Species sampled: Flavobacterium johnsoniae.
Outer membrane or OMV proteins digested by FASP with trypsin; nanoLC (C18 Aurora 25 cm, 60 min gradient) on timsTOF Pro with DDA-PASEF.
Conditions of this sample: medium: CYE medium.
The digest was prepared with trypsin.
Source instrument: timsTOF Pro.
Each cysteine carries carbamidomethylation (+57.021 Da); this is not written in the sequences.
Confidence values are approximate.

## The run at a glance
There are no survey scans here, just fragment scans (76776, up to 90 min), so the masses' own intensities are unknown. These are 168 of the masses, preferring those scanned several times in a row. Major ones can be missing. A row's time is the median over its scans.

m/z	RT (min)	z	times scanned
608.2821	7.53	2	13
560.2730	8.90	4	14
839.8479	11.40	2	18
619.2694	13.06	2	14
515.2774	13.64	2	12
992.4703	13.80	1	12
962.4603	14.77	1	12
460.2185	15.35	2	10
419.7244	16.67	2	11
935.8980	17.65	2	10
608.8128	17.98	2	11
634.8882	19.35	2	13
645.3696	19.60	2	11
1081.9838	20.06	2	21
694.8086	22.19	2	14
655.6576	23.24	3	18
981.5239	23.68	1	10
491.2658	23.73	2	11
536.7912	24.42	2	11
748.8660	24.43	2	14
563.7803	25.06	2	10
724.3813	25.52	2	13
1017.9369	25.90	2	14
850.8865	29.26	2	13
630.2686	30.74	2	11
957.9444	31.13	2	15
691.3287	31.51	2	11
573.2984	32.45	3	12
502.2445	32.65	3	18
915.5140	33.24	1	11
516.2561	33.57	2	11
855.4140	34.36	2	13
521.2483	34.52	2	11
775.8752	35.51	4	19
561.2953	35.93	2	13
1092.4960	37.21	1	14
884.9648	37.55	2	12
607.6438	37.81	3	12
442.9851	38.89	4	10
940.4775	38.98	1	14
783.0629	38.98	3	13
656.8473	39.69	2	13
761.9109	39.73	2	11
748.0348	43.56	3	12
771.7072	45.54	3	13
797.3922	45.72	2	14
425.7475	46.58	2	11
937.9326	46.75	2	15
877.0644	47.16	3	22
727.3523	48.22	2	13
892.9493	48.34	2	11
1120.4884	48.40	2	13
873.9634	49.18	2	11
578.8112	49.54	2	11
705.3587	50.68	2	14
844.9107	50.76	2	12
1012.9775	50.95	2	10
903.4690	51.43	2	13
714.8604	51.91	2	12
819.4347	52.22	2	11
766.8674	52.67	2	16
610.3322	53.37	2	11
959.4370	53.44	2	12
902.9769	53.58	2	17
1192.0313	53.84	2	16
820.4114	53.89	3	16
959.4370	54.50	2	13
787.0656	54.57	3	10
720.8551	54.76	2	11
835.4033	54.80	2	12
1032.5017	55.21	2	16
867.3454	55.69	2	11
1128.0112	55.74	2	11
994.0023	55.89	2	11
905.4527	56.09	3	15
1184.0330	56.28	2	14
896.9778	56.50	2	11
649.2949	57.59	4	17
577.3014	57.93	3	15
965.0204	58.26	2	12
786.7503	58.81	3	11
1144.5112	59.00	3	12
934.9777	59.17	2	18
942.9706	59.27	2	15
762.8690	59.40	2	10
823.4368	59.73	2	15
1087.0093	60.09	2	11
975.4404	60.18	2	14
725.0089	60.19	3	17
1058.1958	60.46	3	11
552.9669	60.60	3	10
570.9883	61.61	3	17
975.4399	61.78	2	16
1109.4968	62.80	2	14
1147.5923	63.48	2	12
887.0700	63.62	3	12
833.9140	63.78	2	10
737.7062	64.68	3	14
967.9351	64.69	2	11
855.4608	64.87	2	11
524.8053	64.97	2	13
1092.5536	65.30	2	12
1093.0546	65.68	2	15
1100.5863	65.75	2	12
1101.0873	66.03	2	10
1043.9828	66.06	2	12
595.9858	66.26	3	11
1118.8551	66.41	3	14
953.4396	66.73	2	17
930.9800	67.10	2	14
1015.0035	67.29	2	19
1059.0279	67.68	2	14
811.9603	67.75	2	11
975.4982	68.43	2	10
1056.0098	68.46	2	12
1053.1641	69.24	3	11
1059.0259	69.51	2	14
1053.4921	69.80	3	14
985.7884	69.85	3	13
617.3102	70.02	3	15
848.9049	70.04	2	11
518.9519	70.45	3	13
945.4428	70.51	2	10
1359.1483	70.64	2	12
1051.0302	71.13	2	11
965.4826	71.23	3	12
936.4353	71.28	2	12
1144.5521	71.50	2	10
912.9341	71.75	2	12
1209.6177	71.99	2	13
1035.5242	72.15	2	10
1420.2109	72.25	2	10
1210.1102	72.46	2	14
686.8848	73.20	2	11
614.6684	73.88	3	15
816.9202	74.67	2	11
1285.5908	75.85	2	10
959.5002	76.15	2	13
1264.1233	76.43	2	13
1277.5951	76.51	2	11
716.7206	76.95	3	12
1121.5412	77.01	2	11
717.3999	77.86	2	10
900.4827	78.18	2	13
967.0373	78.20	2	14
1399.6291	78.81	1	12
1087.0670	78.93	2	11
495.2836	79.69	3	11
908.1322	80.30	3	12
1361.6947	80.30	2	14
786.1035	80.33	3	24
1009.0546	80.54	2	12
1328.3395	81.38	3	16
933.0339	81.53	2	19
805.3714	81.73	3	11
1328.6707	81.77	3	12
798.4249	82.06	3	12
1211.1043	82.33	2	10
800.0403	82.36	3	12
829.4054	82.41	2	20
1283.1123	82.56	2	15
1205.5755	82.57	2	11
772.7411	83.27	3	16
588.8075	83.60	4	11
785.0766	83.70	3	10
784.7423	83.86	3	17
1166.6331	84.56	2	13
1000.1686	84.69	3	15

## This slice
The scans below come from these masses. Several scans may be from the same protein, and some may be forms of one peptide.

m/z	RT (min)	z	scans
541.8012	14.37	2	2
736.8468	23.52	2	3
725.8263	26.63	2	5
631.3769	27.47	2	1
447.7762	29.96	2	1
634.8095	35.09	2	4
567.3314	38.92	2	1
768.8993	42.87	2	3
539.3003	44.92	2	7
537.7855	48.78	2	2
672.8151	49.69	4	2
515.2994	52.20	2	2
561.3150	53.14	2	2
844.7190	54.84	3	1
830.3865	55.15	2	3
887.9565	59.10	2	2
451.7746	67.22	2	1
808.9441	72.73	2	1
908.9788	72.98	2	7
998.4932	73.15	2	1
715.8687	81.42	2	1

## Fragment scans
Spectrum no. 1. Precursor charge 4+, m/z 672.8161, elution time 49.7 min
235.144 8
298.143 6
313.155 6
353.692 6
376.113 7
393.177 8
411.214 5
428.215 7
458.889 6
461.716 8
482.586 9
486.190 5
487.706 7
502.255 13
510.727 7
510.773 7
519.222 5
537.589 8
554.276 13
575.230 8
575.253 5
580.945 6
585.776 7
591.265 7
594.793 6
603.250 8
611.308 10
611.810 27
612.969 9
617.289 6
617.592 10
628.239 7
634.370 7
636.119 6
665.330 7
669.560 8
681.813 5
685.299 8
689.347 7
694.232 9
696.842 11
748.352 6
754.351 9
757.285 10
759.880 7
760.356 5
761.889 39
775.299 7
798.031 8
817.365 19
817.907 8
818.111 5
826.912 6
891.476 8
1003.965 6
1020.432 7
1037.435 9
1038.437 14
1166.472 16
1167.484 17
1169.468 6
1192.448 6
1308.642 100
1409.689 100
Candidate: YVFHNSSSDELTSNSNSLGFGNRR (confidence 0.90)
Annotated peaks:
235.144	a2
353.692	y6^2
502.255	y9-17^2
510.773	y9^2
519.222	b9^2
575.230	b10-17^2
611.308	y11^2
681.813	b12-18^2
689.347	y6-17
696.842	y13-17^2
748.352	b6
760.356	y21^3
761.889	y14^2
817.365	b7-18
817.907	y15-17^2
1037.435	b9
1166.472	b10
1167.484	b10 13C
1308.642	y12
1409.689	y13

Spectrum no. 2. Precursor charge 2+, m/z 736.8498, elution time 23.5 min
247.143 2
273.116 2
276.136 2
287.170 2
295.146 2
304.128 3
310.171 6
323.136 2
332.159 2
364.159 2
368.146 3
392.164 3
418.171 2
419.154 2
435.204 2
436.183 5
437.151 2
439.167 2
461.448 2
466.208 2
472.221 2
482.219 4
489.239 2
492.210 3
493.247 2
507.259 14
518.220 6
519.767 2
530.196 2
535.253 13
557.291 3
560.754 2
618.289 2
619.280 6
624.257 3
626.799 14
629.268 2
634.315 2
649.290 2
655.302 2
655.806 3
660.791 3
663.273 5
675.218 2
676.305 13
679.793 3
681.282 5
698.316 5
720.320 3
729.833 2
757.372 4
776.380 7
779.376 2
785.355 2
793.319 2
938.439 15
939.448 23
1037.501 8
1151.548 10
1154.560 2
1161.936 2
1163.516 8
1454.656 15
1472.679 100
Candidate: YGTNVYVGHGDYK (confidence 0.90)
Annotated peaks:
304.128	b3-18
310.171	y2
418.171	b4-18
419.154	b4-17
436.183	b4
482.219	y4
507.259	a5
518.220	b5-17
535.253	b5
618.289	y11-17^2
619.280	y5
626.799	y11^2
655.302	y12^2
655.806	y12^2 13C
676.305	y6
681.282	b6-17
698.316	b6
757.372	y7-18
779.376	b7-18
938.439	y8
1037.501	y9
1151.548	y10
1163.516	b11
1472.679	parent

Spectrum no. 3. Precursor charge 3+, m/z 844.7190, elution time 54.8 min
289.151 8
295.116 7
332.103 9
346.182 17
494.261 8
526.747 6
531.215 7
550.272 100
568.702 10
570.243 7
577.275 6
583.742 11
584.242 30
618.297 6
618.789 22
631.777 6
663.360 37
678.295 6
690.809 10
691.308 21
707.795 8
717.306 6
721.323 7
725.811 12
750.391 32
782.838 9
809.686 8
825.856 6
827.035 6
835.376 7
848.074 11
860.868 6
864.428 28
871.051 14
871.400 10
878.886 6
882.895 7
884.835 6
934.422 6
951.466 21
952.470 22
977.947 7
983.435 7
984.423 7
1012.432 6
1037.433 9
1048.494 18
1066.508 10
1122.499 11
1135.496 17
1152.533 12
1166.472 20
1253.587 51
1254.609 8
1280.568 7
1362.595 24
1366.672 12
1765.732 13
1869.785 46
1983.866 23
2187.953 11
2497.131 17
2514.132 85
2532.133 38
Against scan 1, the neutral mass is about 156.10 Da lighter. The peaks in common include scan 1's b9 and b10. Moved by the same mass: that scan's y12 to 1152.533 (y11 here), y13 to 1253.587 (y12 here).
Candidate: YVFHNSSSDELTSNSNSLGFGNR (confidence 0.99)
Annotated peaks:
346.182	y3
550.272	y5
583.742	b10^2
618.297	y12-18^2
618.789	y12-17^2
631.777	b11-17^2
663.360	y6
690.809	b12^2
725.811	b13-17^2
750.391	y7
782.838	b14-17^2
825.856	b15-18^2
835.376	b7
864.428	y8
951.466	y9
952.470	y9 13C
983.435	b18-17^2
984.423	y19-18^2
1037.433	b9
1048.494	y10-17
1122.499	b21^2
1135.496	y21^2
1152.533	y11
1166.472	b10
1253.587	y12
1362.595	b12-18
1366.672	y13
1765.732	b16-17
1869.785	b17
2532.133	parent

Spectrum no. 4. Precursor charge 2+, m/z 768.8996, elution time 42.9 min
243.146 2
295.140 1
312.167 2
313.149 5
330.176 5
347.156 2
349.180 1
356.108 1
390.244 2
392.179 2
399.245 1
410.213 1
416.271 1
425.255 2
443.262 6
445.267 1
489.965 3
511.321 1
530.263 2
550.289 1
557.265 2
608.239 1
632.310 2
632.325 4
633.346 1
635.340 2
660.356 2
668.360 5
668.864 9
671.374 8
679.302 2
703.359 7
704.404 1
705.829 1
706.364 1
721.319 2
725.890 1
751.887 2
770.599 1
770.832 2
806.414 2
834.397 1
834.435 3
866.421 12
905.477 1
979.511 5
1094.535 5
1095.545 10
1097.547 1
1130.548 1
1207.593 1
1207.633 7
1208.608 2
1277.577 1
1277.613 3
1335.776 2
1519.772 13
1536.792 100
Candidate: SNKLDLYAQDEIK (confidence 0.99)
Annotated peaks:
312.167	b3-18
313.149	b3-17
330.176	b3
392.179	int DLY
425.255	b4-18
443.262	b4
632.325	y5
668.360	y11^2
671.374	b6
703.359	y6
834.435	b7
866.421	y7
905.477	b8
979.511	y8
1094.535	y9
1130.548	b10-18
1207.633	y10
1277.613	b11
1536.792	parent

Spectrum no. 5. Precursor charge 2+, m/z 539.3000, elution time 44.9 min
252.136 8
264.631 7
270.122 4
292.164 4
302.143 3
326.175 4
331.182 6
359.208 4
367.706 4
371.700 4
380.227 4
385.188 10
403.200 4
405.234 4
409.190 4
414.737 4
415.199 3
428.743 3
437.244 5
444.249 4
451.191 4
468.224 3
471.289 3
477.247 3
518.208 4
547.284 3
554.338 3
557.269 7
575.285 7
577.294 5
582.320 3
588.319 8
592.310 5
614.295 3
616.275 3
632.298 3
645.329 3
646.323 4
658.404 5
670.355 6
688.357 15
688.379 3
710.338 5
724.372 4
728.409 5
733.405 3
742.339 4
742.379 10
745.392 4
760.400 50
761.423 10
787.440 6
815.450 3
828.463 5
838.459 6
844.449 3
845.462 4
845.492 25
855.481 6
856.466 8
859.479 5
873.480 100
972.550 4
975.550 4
Candidate: none found

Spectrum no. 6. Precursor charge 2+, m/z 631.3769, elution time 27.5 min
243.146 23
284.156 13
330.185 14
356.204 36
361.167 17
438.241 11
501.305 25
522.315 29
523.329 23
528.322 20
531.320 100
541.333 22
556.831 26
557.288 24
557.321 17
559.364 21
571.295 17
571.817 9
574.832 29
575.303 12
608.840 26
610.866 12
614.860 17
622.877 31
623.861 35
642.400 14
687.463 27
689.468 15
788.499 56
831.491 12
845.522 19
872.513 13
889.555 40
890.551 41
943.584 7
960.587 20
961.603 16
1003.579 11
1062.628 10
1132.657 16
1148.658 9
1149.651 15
Candidate: ISTATTGTILRK (confidence 0.99)
Annotated peaks:
284.156	b3-18
522.315	y10-18^2
531.320	y10^2
557.288	b6-18
574.832	y11^2
575.303	b6
687.463	y6
788.499	y7
872.513	y8-17
889.555	y8
890.551	y8 13C
960.587	y9
1148.658	y11

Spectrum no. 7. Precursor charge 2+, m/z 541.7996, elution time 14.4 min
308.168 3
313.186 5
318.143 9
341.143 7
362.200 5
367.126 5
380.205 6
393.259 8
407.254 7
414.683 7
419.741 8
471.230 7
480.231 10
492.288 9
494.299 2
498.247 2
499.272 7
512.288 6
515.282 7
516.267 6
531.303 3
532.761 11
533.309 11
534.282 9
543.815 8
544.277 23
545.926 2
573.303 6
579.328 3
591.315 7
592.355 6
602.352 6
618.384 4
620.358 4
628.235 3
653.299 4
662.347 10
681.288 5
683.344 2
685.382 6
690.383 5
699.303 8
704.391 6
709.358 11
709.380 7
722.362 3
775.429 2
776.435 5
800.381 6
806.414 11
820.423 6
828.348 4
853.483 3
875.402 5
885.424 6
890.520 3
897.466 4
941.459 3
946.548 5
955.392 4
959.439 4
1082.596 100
Candidate: HGLIAGATGTGK (confidence 0.90)
Annotated peaks:
308.168	b3
362.200	y4
492.288	b5
516.267	y6-18
531.303	b6-18
534.282	y6
573.303	y7-18
591.315	y7
592.355	a7
602.352	b7-18
620.358	b7
662.347	y8
775.429	y9
1082.596	parent

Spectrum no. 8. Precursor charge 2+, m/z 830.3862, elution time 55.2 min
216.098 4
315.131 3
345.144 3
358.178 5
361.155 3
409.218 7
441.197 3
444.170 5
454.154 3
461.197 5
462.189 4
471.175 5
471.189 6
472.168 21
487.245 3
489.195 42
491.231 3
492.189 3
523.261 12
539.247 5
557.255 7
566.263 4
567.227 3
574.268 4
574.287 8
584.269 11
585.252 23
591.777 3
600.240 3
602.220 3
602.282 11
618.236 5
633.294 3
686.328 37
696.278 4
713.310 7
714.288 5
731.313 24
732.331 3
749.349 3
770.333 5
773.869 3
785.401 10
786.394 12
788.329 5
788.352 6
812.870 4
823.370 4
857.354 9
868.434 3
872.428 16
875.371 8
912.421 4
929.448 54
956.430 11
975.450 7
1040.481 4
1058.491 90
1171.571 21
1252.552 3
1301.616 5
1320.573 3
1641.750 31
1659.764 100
Candidate: SGTNEIEGSVYNSFR (confidence 0.99)
Annotated peaks:
216.098	int TN
345.144	int TNE
409.218	y3
461.197	a5
471.189	b5-18
472.168	b5-17
489.195	b5
523.261	y4
574.287	a6
584.269	b6-18
585.252	b6-17
602.282	b6
686.328	y5
713.310	b7-18
714.288	b7-17
731.313	b7
749.349	y13-18^2
770.333	b8-18
785.401	y6
788.352	b8
857.354	b9-18
872.428	y7
875.371	b9
912.421	y8-17
929.448	y8
956.430	b10-18
1040.481	y9-18
1058.491	y9
1171.571	y10
1320.573	b13-18
1659.764	parent

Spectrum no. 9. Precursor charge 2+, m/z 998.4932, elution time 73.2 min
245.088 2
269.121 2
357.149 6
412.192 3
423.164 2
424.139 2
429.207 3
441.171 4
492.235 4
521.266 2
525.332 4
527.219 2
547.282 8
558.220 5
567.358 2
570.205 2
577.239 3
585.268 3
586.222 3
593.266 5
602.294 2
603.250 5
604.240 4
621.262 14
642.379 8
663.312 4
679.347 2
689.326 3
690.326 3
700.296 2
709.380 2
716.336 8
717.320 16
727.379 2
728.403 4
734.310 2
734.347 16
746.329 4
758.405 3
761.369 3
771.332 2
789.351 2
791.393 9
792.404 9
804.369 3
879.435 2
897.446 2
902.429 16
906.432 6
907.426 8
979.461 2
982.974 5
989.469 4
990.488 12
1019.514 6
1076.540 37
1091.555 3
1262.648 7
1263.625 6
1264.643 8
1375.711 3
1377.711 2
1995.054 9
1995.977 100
Candidate: NGANTYISVGLDPFTQGNK (confidence 0.90)
Annotated peaks:
357.149	b4
429.207	y4-17
441.171	b5-17
547.282	y5
593.266	a6
603.250	b6-18
604.240	b6-17
621.262	b6
679.347	y13-18^2
716.336	b7-18
717.320	b7-17
734.347	b7
761.369	y14-17^2
791.393	y7
902.429	b9-18
906.432	y8
989.469	parent-18^2
1019.514	y9
1076.540	y10
1262.648	y12
1375.711	y13
1995.977	parent

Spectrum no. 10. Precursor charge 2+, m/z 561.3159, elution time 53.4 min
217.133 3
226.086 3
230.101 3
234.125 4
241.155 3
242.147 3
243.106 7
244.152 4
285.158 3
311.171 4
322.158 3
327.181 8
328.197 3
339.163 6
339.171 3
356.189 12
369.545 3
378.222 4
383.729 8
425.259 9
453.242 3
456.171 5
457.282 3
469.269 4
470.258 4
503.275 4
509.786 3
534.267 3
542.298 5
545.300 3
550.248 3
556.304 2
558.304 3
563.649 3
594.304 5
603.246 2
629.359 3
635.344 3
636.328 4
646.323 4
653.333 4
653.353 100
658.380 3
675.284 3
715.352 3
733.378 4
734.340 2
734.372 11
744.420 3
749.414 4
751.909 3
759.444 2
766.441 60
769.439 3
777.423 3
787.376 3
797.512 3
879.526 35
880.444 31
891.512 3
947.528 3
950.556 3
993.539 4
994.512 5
Candidate: NGAILPMLHR (confidence 0.99)
Annotated peaks:
226.086	b3-17
243.106	b3
327.181	y5^2
328.197	a4
339.163	b4-17
356.189	b4
383.729	y6^2
425.259	y3
469.269	b5
556.304	y4
636.328	y5-17
653.353	y5
749.414	y6-17
766.441	y6
879.526	y7
947.528	b9
950.556	y8

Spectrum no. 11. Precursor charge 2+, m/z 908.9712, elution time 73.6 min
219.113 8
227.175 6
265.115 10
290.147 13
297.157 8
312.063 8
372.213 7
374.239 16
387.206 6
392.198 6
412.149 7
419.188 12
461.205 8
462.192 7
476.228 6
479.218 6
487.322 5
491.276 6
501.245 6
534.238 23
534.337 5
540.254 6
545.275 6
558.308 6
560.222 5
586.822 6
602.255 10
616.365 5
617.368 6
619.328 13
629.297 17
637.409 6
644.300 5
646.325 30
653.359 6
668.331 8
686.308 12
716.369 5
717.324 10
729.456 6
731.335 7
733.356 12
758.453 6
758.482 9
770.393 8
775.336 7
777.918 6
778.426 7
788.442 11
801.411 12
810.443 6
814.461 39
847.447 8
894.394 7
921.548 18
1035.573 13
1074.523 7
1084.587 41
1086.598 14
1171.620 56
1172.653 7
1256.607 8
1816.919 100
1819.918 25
Candidate: AFAENISPEELELLNK (confidence 0.99)
Annotated peaks:
219.113	b2
290.147	b3
374.239	y3
419.188	b4
487.322	y4
616.365	y5
629.297	b6-17
646.325	b6
729.456	y6
733.356	b7
1084.587	y9
1171.620	y10
1816.919	parent

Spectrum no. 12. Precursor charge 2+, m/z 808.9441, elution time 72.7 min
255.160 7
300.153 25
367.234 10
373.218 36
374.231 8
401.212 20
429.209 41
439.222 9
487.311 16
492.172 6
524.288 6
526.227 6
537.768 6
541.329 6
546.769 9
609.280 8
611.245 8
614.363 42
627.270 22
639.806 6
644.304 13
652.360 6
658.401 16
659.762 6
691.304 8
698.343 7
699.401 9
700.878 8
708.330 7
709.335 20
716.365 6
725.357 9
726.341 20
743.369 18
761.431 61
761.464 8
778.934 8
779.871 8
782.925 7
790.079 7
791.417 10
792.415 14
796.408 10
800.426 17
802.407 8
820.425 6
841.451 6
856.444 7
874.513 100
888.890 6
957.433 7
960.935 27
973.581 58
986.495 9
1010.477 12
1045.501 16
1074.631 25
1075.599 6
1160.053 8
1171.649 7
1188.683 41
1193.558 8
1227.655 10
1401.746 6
Candidate: SNNLNTVIFQIRPT (confidence 0.99)
Annotated peaks:
373.218	y3
401.212	a4
429.209	b4
526.227	b5-17
614.363	y5
627.270	b6-17
644.304	b6
699.401	y12-18^2
700.878	b12^2
725.357	b7-18
726.341	b7-17
743.369	b7
761.431	y6
800.426	parent-17^2
856.444	b8
874.513	y7
973.581	y8
986.495	b9-17
1074.631	y9
1171.649	y10-17
1188.683	y10

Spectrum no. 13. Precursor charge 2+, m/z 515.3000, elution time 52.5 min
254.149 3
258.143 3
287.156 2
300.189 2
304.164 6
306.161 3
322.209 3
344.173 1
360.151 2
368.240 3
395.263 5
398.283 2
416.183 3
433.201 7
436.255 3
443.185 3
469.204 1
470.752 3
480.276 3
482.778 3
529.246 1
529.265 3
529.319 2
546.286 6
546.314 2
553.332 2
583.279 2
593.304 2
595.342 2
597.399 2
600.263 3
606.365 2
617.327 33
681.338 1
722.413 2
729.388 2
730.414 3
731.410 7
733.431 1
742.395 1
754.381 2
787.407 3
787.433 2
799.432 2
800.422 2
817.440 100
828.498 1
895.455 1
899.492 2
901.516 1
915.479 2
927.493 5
Candidate: LVSLALEER (confidence 0.99)
Annotated peaks:
300.189	b3
304.164	y2
395.263	b4-18
416.183	y3-17
433.201	y3
529.265	y4-17
546.286	y4
597.399	b6
617.327	y5
730.414	y6
799.432	y7-18
800.422	y7-17
817.440	y7
899.492	y8-17

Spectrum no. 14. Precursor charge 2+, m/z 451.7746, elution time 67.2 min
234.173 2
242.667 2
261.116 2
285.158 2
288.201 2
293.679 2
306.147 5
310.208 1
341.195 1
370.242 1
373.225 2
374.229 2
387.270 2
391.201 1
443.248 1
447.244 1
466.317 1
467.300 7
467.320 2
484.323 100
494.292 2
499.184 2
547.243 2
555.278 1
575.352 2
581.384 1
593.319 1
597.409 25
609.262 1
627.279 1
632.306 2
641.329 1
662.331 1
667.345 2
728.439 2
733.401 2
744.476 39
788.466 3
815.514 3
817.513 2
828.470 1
Candidate: SAFLPVLR (confidence 0.99)
Annotated peaks:
242.667	y4^2
288.201	y2
306.147	b3
370.242	y3-17
387.270	y3
466.317	y4-18
467.300	y4-17
484.323	y4
597.409	y5
728.439	b7
744.476	y6
815.514	y7

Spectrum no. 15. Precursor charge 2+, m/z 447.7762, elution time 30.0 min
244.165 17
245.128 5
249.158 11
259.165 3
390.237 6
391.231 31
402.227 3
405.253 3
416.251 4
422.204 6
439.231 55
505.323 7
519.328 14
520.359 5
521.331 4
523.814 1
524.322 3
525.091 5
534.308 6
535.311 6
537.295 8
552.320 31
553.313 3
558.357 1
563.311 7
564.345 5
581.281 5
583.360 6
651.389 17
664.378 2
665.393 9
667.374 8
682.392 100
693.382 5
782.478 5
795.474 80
Candidate: VIYKFPK (confidence 0.99)
Annotated peaks:
244.165	y2
245.128	int FP
391.231	y3
439.231	int YKF
519.328	y4
552.320	int IYKF
651.389	b5
682.392	y5
795.474	y6

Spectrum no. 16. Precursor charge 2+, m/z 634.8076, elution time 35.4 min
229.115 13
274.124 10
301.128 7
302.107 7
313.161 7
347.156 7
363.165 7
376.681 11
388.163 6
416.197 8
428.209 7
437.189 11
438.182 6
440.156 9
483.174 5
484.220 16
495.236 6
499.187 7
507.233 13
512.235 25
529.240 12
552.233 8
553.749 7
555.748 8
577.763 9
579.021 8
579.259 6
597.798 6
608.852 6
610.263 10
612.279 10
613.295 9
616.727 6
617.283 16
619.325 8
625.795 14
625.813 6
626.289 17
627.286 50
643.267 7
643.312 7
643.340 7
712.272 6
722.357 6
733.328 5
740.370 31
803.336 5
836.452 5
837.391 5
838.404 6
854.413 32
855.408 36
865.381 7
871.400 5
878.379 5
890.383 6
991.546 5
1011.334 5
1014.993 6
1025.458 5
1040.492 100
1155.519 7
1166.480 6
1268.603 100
Candidate: IDWNINDNHK (confidence 0.99)
Annotated peaks:
229.115	b2
301.128	int WN
495.236	y4-18
512.235	y8-17^2
529.240	b4
610.263	y5-17
625.795	parent-18^2
626.289	parent-17^2
627.286	y5
722.357	y6-18
740.370	y6
837.391	y7-17
854.413	y7
871.400	b7
1040.492	y8
1155.519	y9
1268.603	parent

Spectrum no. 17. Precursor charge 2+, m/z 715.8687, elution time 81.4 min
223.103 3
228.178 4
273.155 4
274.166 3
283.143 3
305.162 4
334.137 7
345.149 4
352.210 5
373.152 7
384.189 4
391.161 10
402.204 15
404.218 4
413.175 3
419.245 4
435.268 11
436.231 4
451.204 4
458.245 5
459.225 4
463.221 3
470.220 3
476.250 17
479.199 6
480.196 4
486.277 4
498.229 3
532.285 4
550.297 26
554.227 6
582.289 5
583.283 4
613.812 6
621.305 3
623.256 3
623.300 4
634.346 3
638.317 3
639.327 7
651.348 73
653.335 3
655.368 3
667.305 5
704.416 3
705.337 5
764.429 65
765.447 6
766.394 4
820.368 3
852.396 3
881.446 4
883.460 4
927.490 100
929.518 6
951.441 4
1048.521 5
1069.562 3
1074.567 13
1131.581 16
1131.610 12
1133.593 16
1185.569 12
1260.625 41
Candidate: GIEGFYLTDLFR (confidence 0.99)
Annotated peaks:
305.162	y2-17
334.137	int EGF
435.268	y3
532.285	y4-18
550.297	y4
651.348	y5
667.305	b6
764.429	y6
881.446	b8
927.490	y7
1074.567	y8
1131.581	y9
1260.625	y10

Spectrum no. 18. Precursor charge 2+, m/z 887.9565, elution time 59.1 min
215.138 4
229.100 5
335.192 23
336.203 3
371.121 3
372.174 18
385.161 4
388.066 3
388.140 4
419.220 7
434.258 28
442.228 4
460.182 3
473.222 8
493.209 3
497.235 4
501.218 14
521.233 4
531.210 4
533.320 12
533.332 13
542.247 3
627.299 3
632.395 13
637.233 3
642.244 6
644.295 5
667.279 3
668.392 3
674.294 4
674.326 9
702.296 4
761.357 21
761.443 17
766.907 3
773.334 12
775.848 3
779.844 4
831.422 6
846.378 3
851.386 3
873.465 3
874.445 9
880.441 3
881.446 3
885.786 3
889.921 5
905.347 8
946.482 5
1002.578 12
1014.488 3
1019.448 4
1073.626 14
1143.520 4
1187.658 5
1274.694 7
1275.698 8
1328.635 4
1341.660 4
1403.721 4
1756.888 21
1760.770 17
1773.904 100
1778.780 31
Candidate: IEEESNALQEVVVSTK (confidence 0.99)
Annotated peaks:
215.138	a2
335.192	y3
372.174	b3
434.258	y4
442.228	int ALQE
473.222	a4
501.218	b4
533.332	y5
632.395	y6
702.296	b6
761.443	y7
766.907	y14^2
773.334	b7
831.422	y15^2
1002.578	y9
1014.488	b9
1073.626	y10
1143.520	b10
1187.658	y11
1274.694	y12
1275.698	y12 13C
1341.660	b12
1403.721	y13

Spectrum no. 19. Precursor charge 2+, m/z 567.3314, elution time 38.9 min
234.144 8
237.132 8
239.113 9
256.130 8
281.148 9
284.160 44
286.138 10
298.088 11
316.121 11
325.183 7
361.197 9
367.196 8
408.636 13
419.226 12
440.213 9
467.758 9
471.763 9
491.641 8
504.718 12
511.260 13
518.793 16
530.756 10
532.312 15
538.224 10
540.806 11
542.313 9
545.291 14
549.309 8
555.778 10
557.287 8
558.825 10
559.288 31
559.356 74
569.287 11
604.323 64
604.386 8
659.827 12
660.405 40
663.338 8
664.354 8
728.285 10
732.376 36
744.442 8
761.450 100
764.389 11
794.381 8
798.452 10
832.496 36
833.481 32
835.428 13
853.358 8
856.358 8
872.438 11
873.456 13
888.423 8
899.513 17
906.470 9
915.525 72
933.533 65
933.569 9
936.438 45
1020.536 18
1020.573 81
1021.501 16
Against scan 6, this peptide measures about 128.09 Da lighter. Shifted by that mass: that scan's y7 to 660.405 (y6 here), y8 to 761.450 (y7 here), y9 to 832.496 (y8 here), y11 to 1020.573 (y10 here).
Candidate: ISTATTGTILR (confidence 0.99)
Annotated peaks:
284.160	b3-18
557.287	b6-18
558.825	parent-17^2
559.356	y5
660.405	y6
761.450	y7
832.496	y8
915.525	y9-18
933.533	y9
1020.573	y10

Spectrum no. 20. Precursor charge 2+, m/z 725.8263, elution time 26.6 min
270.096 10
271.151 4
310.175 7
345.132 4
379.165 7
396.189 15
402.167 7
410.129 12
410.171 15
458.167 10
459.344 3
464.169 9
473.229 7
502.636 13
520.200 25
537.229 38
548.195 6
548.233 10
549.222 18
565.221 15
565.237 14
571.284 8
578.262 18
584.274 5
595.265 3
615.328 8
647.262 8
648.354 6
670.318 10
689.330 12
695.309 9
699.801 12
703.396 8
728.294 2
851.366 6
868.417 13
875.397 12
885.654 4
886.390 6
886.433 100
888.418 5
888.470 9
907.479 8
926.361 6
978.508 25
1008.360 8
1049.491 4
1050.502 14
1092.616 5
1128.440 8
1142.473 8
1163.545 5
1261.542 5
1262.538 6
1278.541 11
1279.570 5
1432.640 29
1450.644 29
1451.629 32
Candidate: TADNYPTSQYYK (confidence 0.90)
Annotated peaks:
310.175	y2
402.167	b4
537.229	a5
548.195	b5-17
565.221	b5
584.274	y4-17
670.318	y5-18
868.417	y7-18
886.433	y7
1049.491	y8
1163.545	y9
1261.542	y10-17
1262.538	y10-17 13C
1278.541	y10
1450.644	parent

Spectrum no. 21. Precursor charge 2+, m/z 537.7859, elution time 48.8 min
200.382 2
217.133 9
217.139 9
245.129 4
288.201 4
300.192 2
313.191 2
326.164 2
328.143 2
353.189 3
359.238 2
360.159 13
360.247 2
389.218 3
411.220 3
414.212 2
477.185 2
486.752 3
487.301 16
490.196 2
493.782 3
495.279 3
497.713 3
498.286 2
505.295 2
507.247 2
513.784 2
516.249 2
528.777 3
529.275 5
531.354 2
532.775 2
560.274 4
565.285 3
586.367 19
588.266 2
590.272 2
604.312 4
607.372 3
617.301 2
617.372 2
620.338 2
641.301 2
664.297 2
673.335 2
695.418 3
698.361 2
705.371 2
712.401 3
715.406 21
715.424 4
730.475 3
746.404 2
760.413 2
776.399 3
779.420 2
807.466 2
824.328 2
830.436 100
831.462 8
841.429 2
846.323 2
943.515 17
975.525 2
Candidate: MIDEVQALR (confidence 0.50); else MLDEVQALR (confidence 0.50)
Annotated peaks, taking the likeliest candidate:
217.139	a2
245.129	b2
288.201	y2
359.238	y3
360.159	b3
487.301	y4
528.777	parent-18^2
529.275	parent-17^2
560.274	a5
586.367	y5
588.266	b5
715.406	y6
830.436	y7
943.515	y8

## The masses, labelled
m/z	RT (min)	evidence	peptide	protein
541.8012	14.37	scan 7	HGLIAGATGTGK	Helicase HerA-like C-terminal domain-containing protein (A0A1M5T770)
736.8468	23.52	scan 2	YGTNVYVGHGDYK	Glycosyl hydrolase-like 10 domain-containing protein (A5FAG6)
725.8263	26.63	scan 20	TADNYPTSQYYK	Helicase HerA-like C-terminal domain-containing protein (A0A1M5T770)
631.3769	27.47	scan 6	ISTATTGTILRK	Helicase HerA-like C-terminal domain-containing protein (A0A1M5T770)
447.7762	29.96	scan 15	VIYKFPK	Glycosyl hydrolase-like 10 domain-containing protein (A5FAG6)
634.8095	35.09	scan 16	IDWNINDNHK	TonB-dependent transporter Oar-like beta-barrel domain-containing protein (A5FD66)
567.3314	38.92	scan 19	ISTATTGTILR	Helicase HerA-like C-terminal domain-containing protein (A0A1M5T770)
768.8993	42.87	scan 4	SNKLDLYAQDEIK	TonB-dependent transporter Oar-like beta-barrel domain-containing protein (A5FD66)
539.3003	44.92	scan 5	unassigned	-
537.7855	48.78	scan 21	MIDEVQALR (I or L uncertain)	Phospholipid/glycerol acyltransferase (A5FLQ1)
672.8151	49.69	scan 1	YVFHNSSSDELTSNSNSLGFGNRR	TonB-dependent transporter Oar-like beta-barrel domain-containing protein (A5FD66)
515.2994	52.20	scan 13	LVSLALEER	TIGR03643 family protein (A0A1J7BS08)
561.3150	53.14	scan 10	NGAILPMLHR	TonB-dependent transporter Oar-like beta-barrel domain-containing protein (A5FD66)
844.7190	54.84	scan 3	YVFHNSSSDELTSNSNSLGFGNR	TonB-dependent transporter Oar-like beta-barrel domain-containing protein (A5FD66)
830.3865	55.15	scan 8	SGTNEIEGSVYNSFR	TonB-dependent transporter Oar-like beta-barrel domain-containing protein (A5FD66)
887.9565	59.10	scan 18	IEEESNALQEVVVSTK	TonB-dependent transporter Oar-like beta-barrel domain-containing protein (A5FD66)
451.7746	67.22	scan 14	SAFLPVLR	Chloride channel protein, CIC family (A0A1M5UKB4)
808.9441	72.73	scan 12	SNNLNTVIFQIRPT	Glycosyl hydrolase-like 10 domain-containing protein (A5FAG6)
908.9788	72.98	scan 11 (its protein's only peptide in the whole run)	AFAENISPEELELLNK	Transcriptional regulator, MarR family (A0A1M6WYW5) (rests on one peptide)
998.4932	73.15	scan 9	NGANTYISVGLDPFTQGNK	TonB-dependent transporter Oar-like beta-barrel domain-containing protein (A5FD66)
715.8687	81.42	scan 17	GIEGFYLTDLFR	Phospholipid/glycerol acyltransferase (A5FLQ1)

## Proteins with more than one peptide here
- Scans 1, 3, 4, 8, 9, 10, 16 and 18: 8 peptides of TonB-dependent transporter Oar-like beta-barrel domain-containing protein (Fjoh_3841, A5FD66). These scans cover residues 105-120, 239-253, 365-374, 379-402, 466-484, 580-592 and 993-1002 of its 1105 residues.
- Scans 2, 12 and 15: 3 peptides of Glycosyl hydrolase-like 10 domain-containing protein (Fjoh_4809, A5FAG6). These scans cover residues 64-77, 320-332 and 434-440 of its 493 residues.
- Scans 6, 7, 19 and 20: 4 peptides of Helicase HerA-like C-terminal domain-containing protein (SAMN05444388_11114, A0A1M5T770). These scans cover residues 49-60, 199-210 and 361-372 of its 505 residues.
- Scans 17 and 21: 2 peptides of Phospholipid/glycerol acyltransferase (Fjoh_0833, A5FLQ1). These scans cover residues 302-310 and 397-408 of its 600 residues.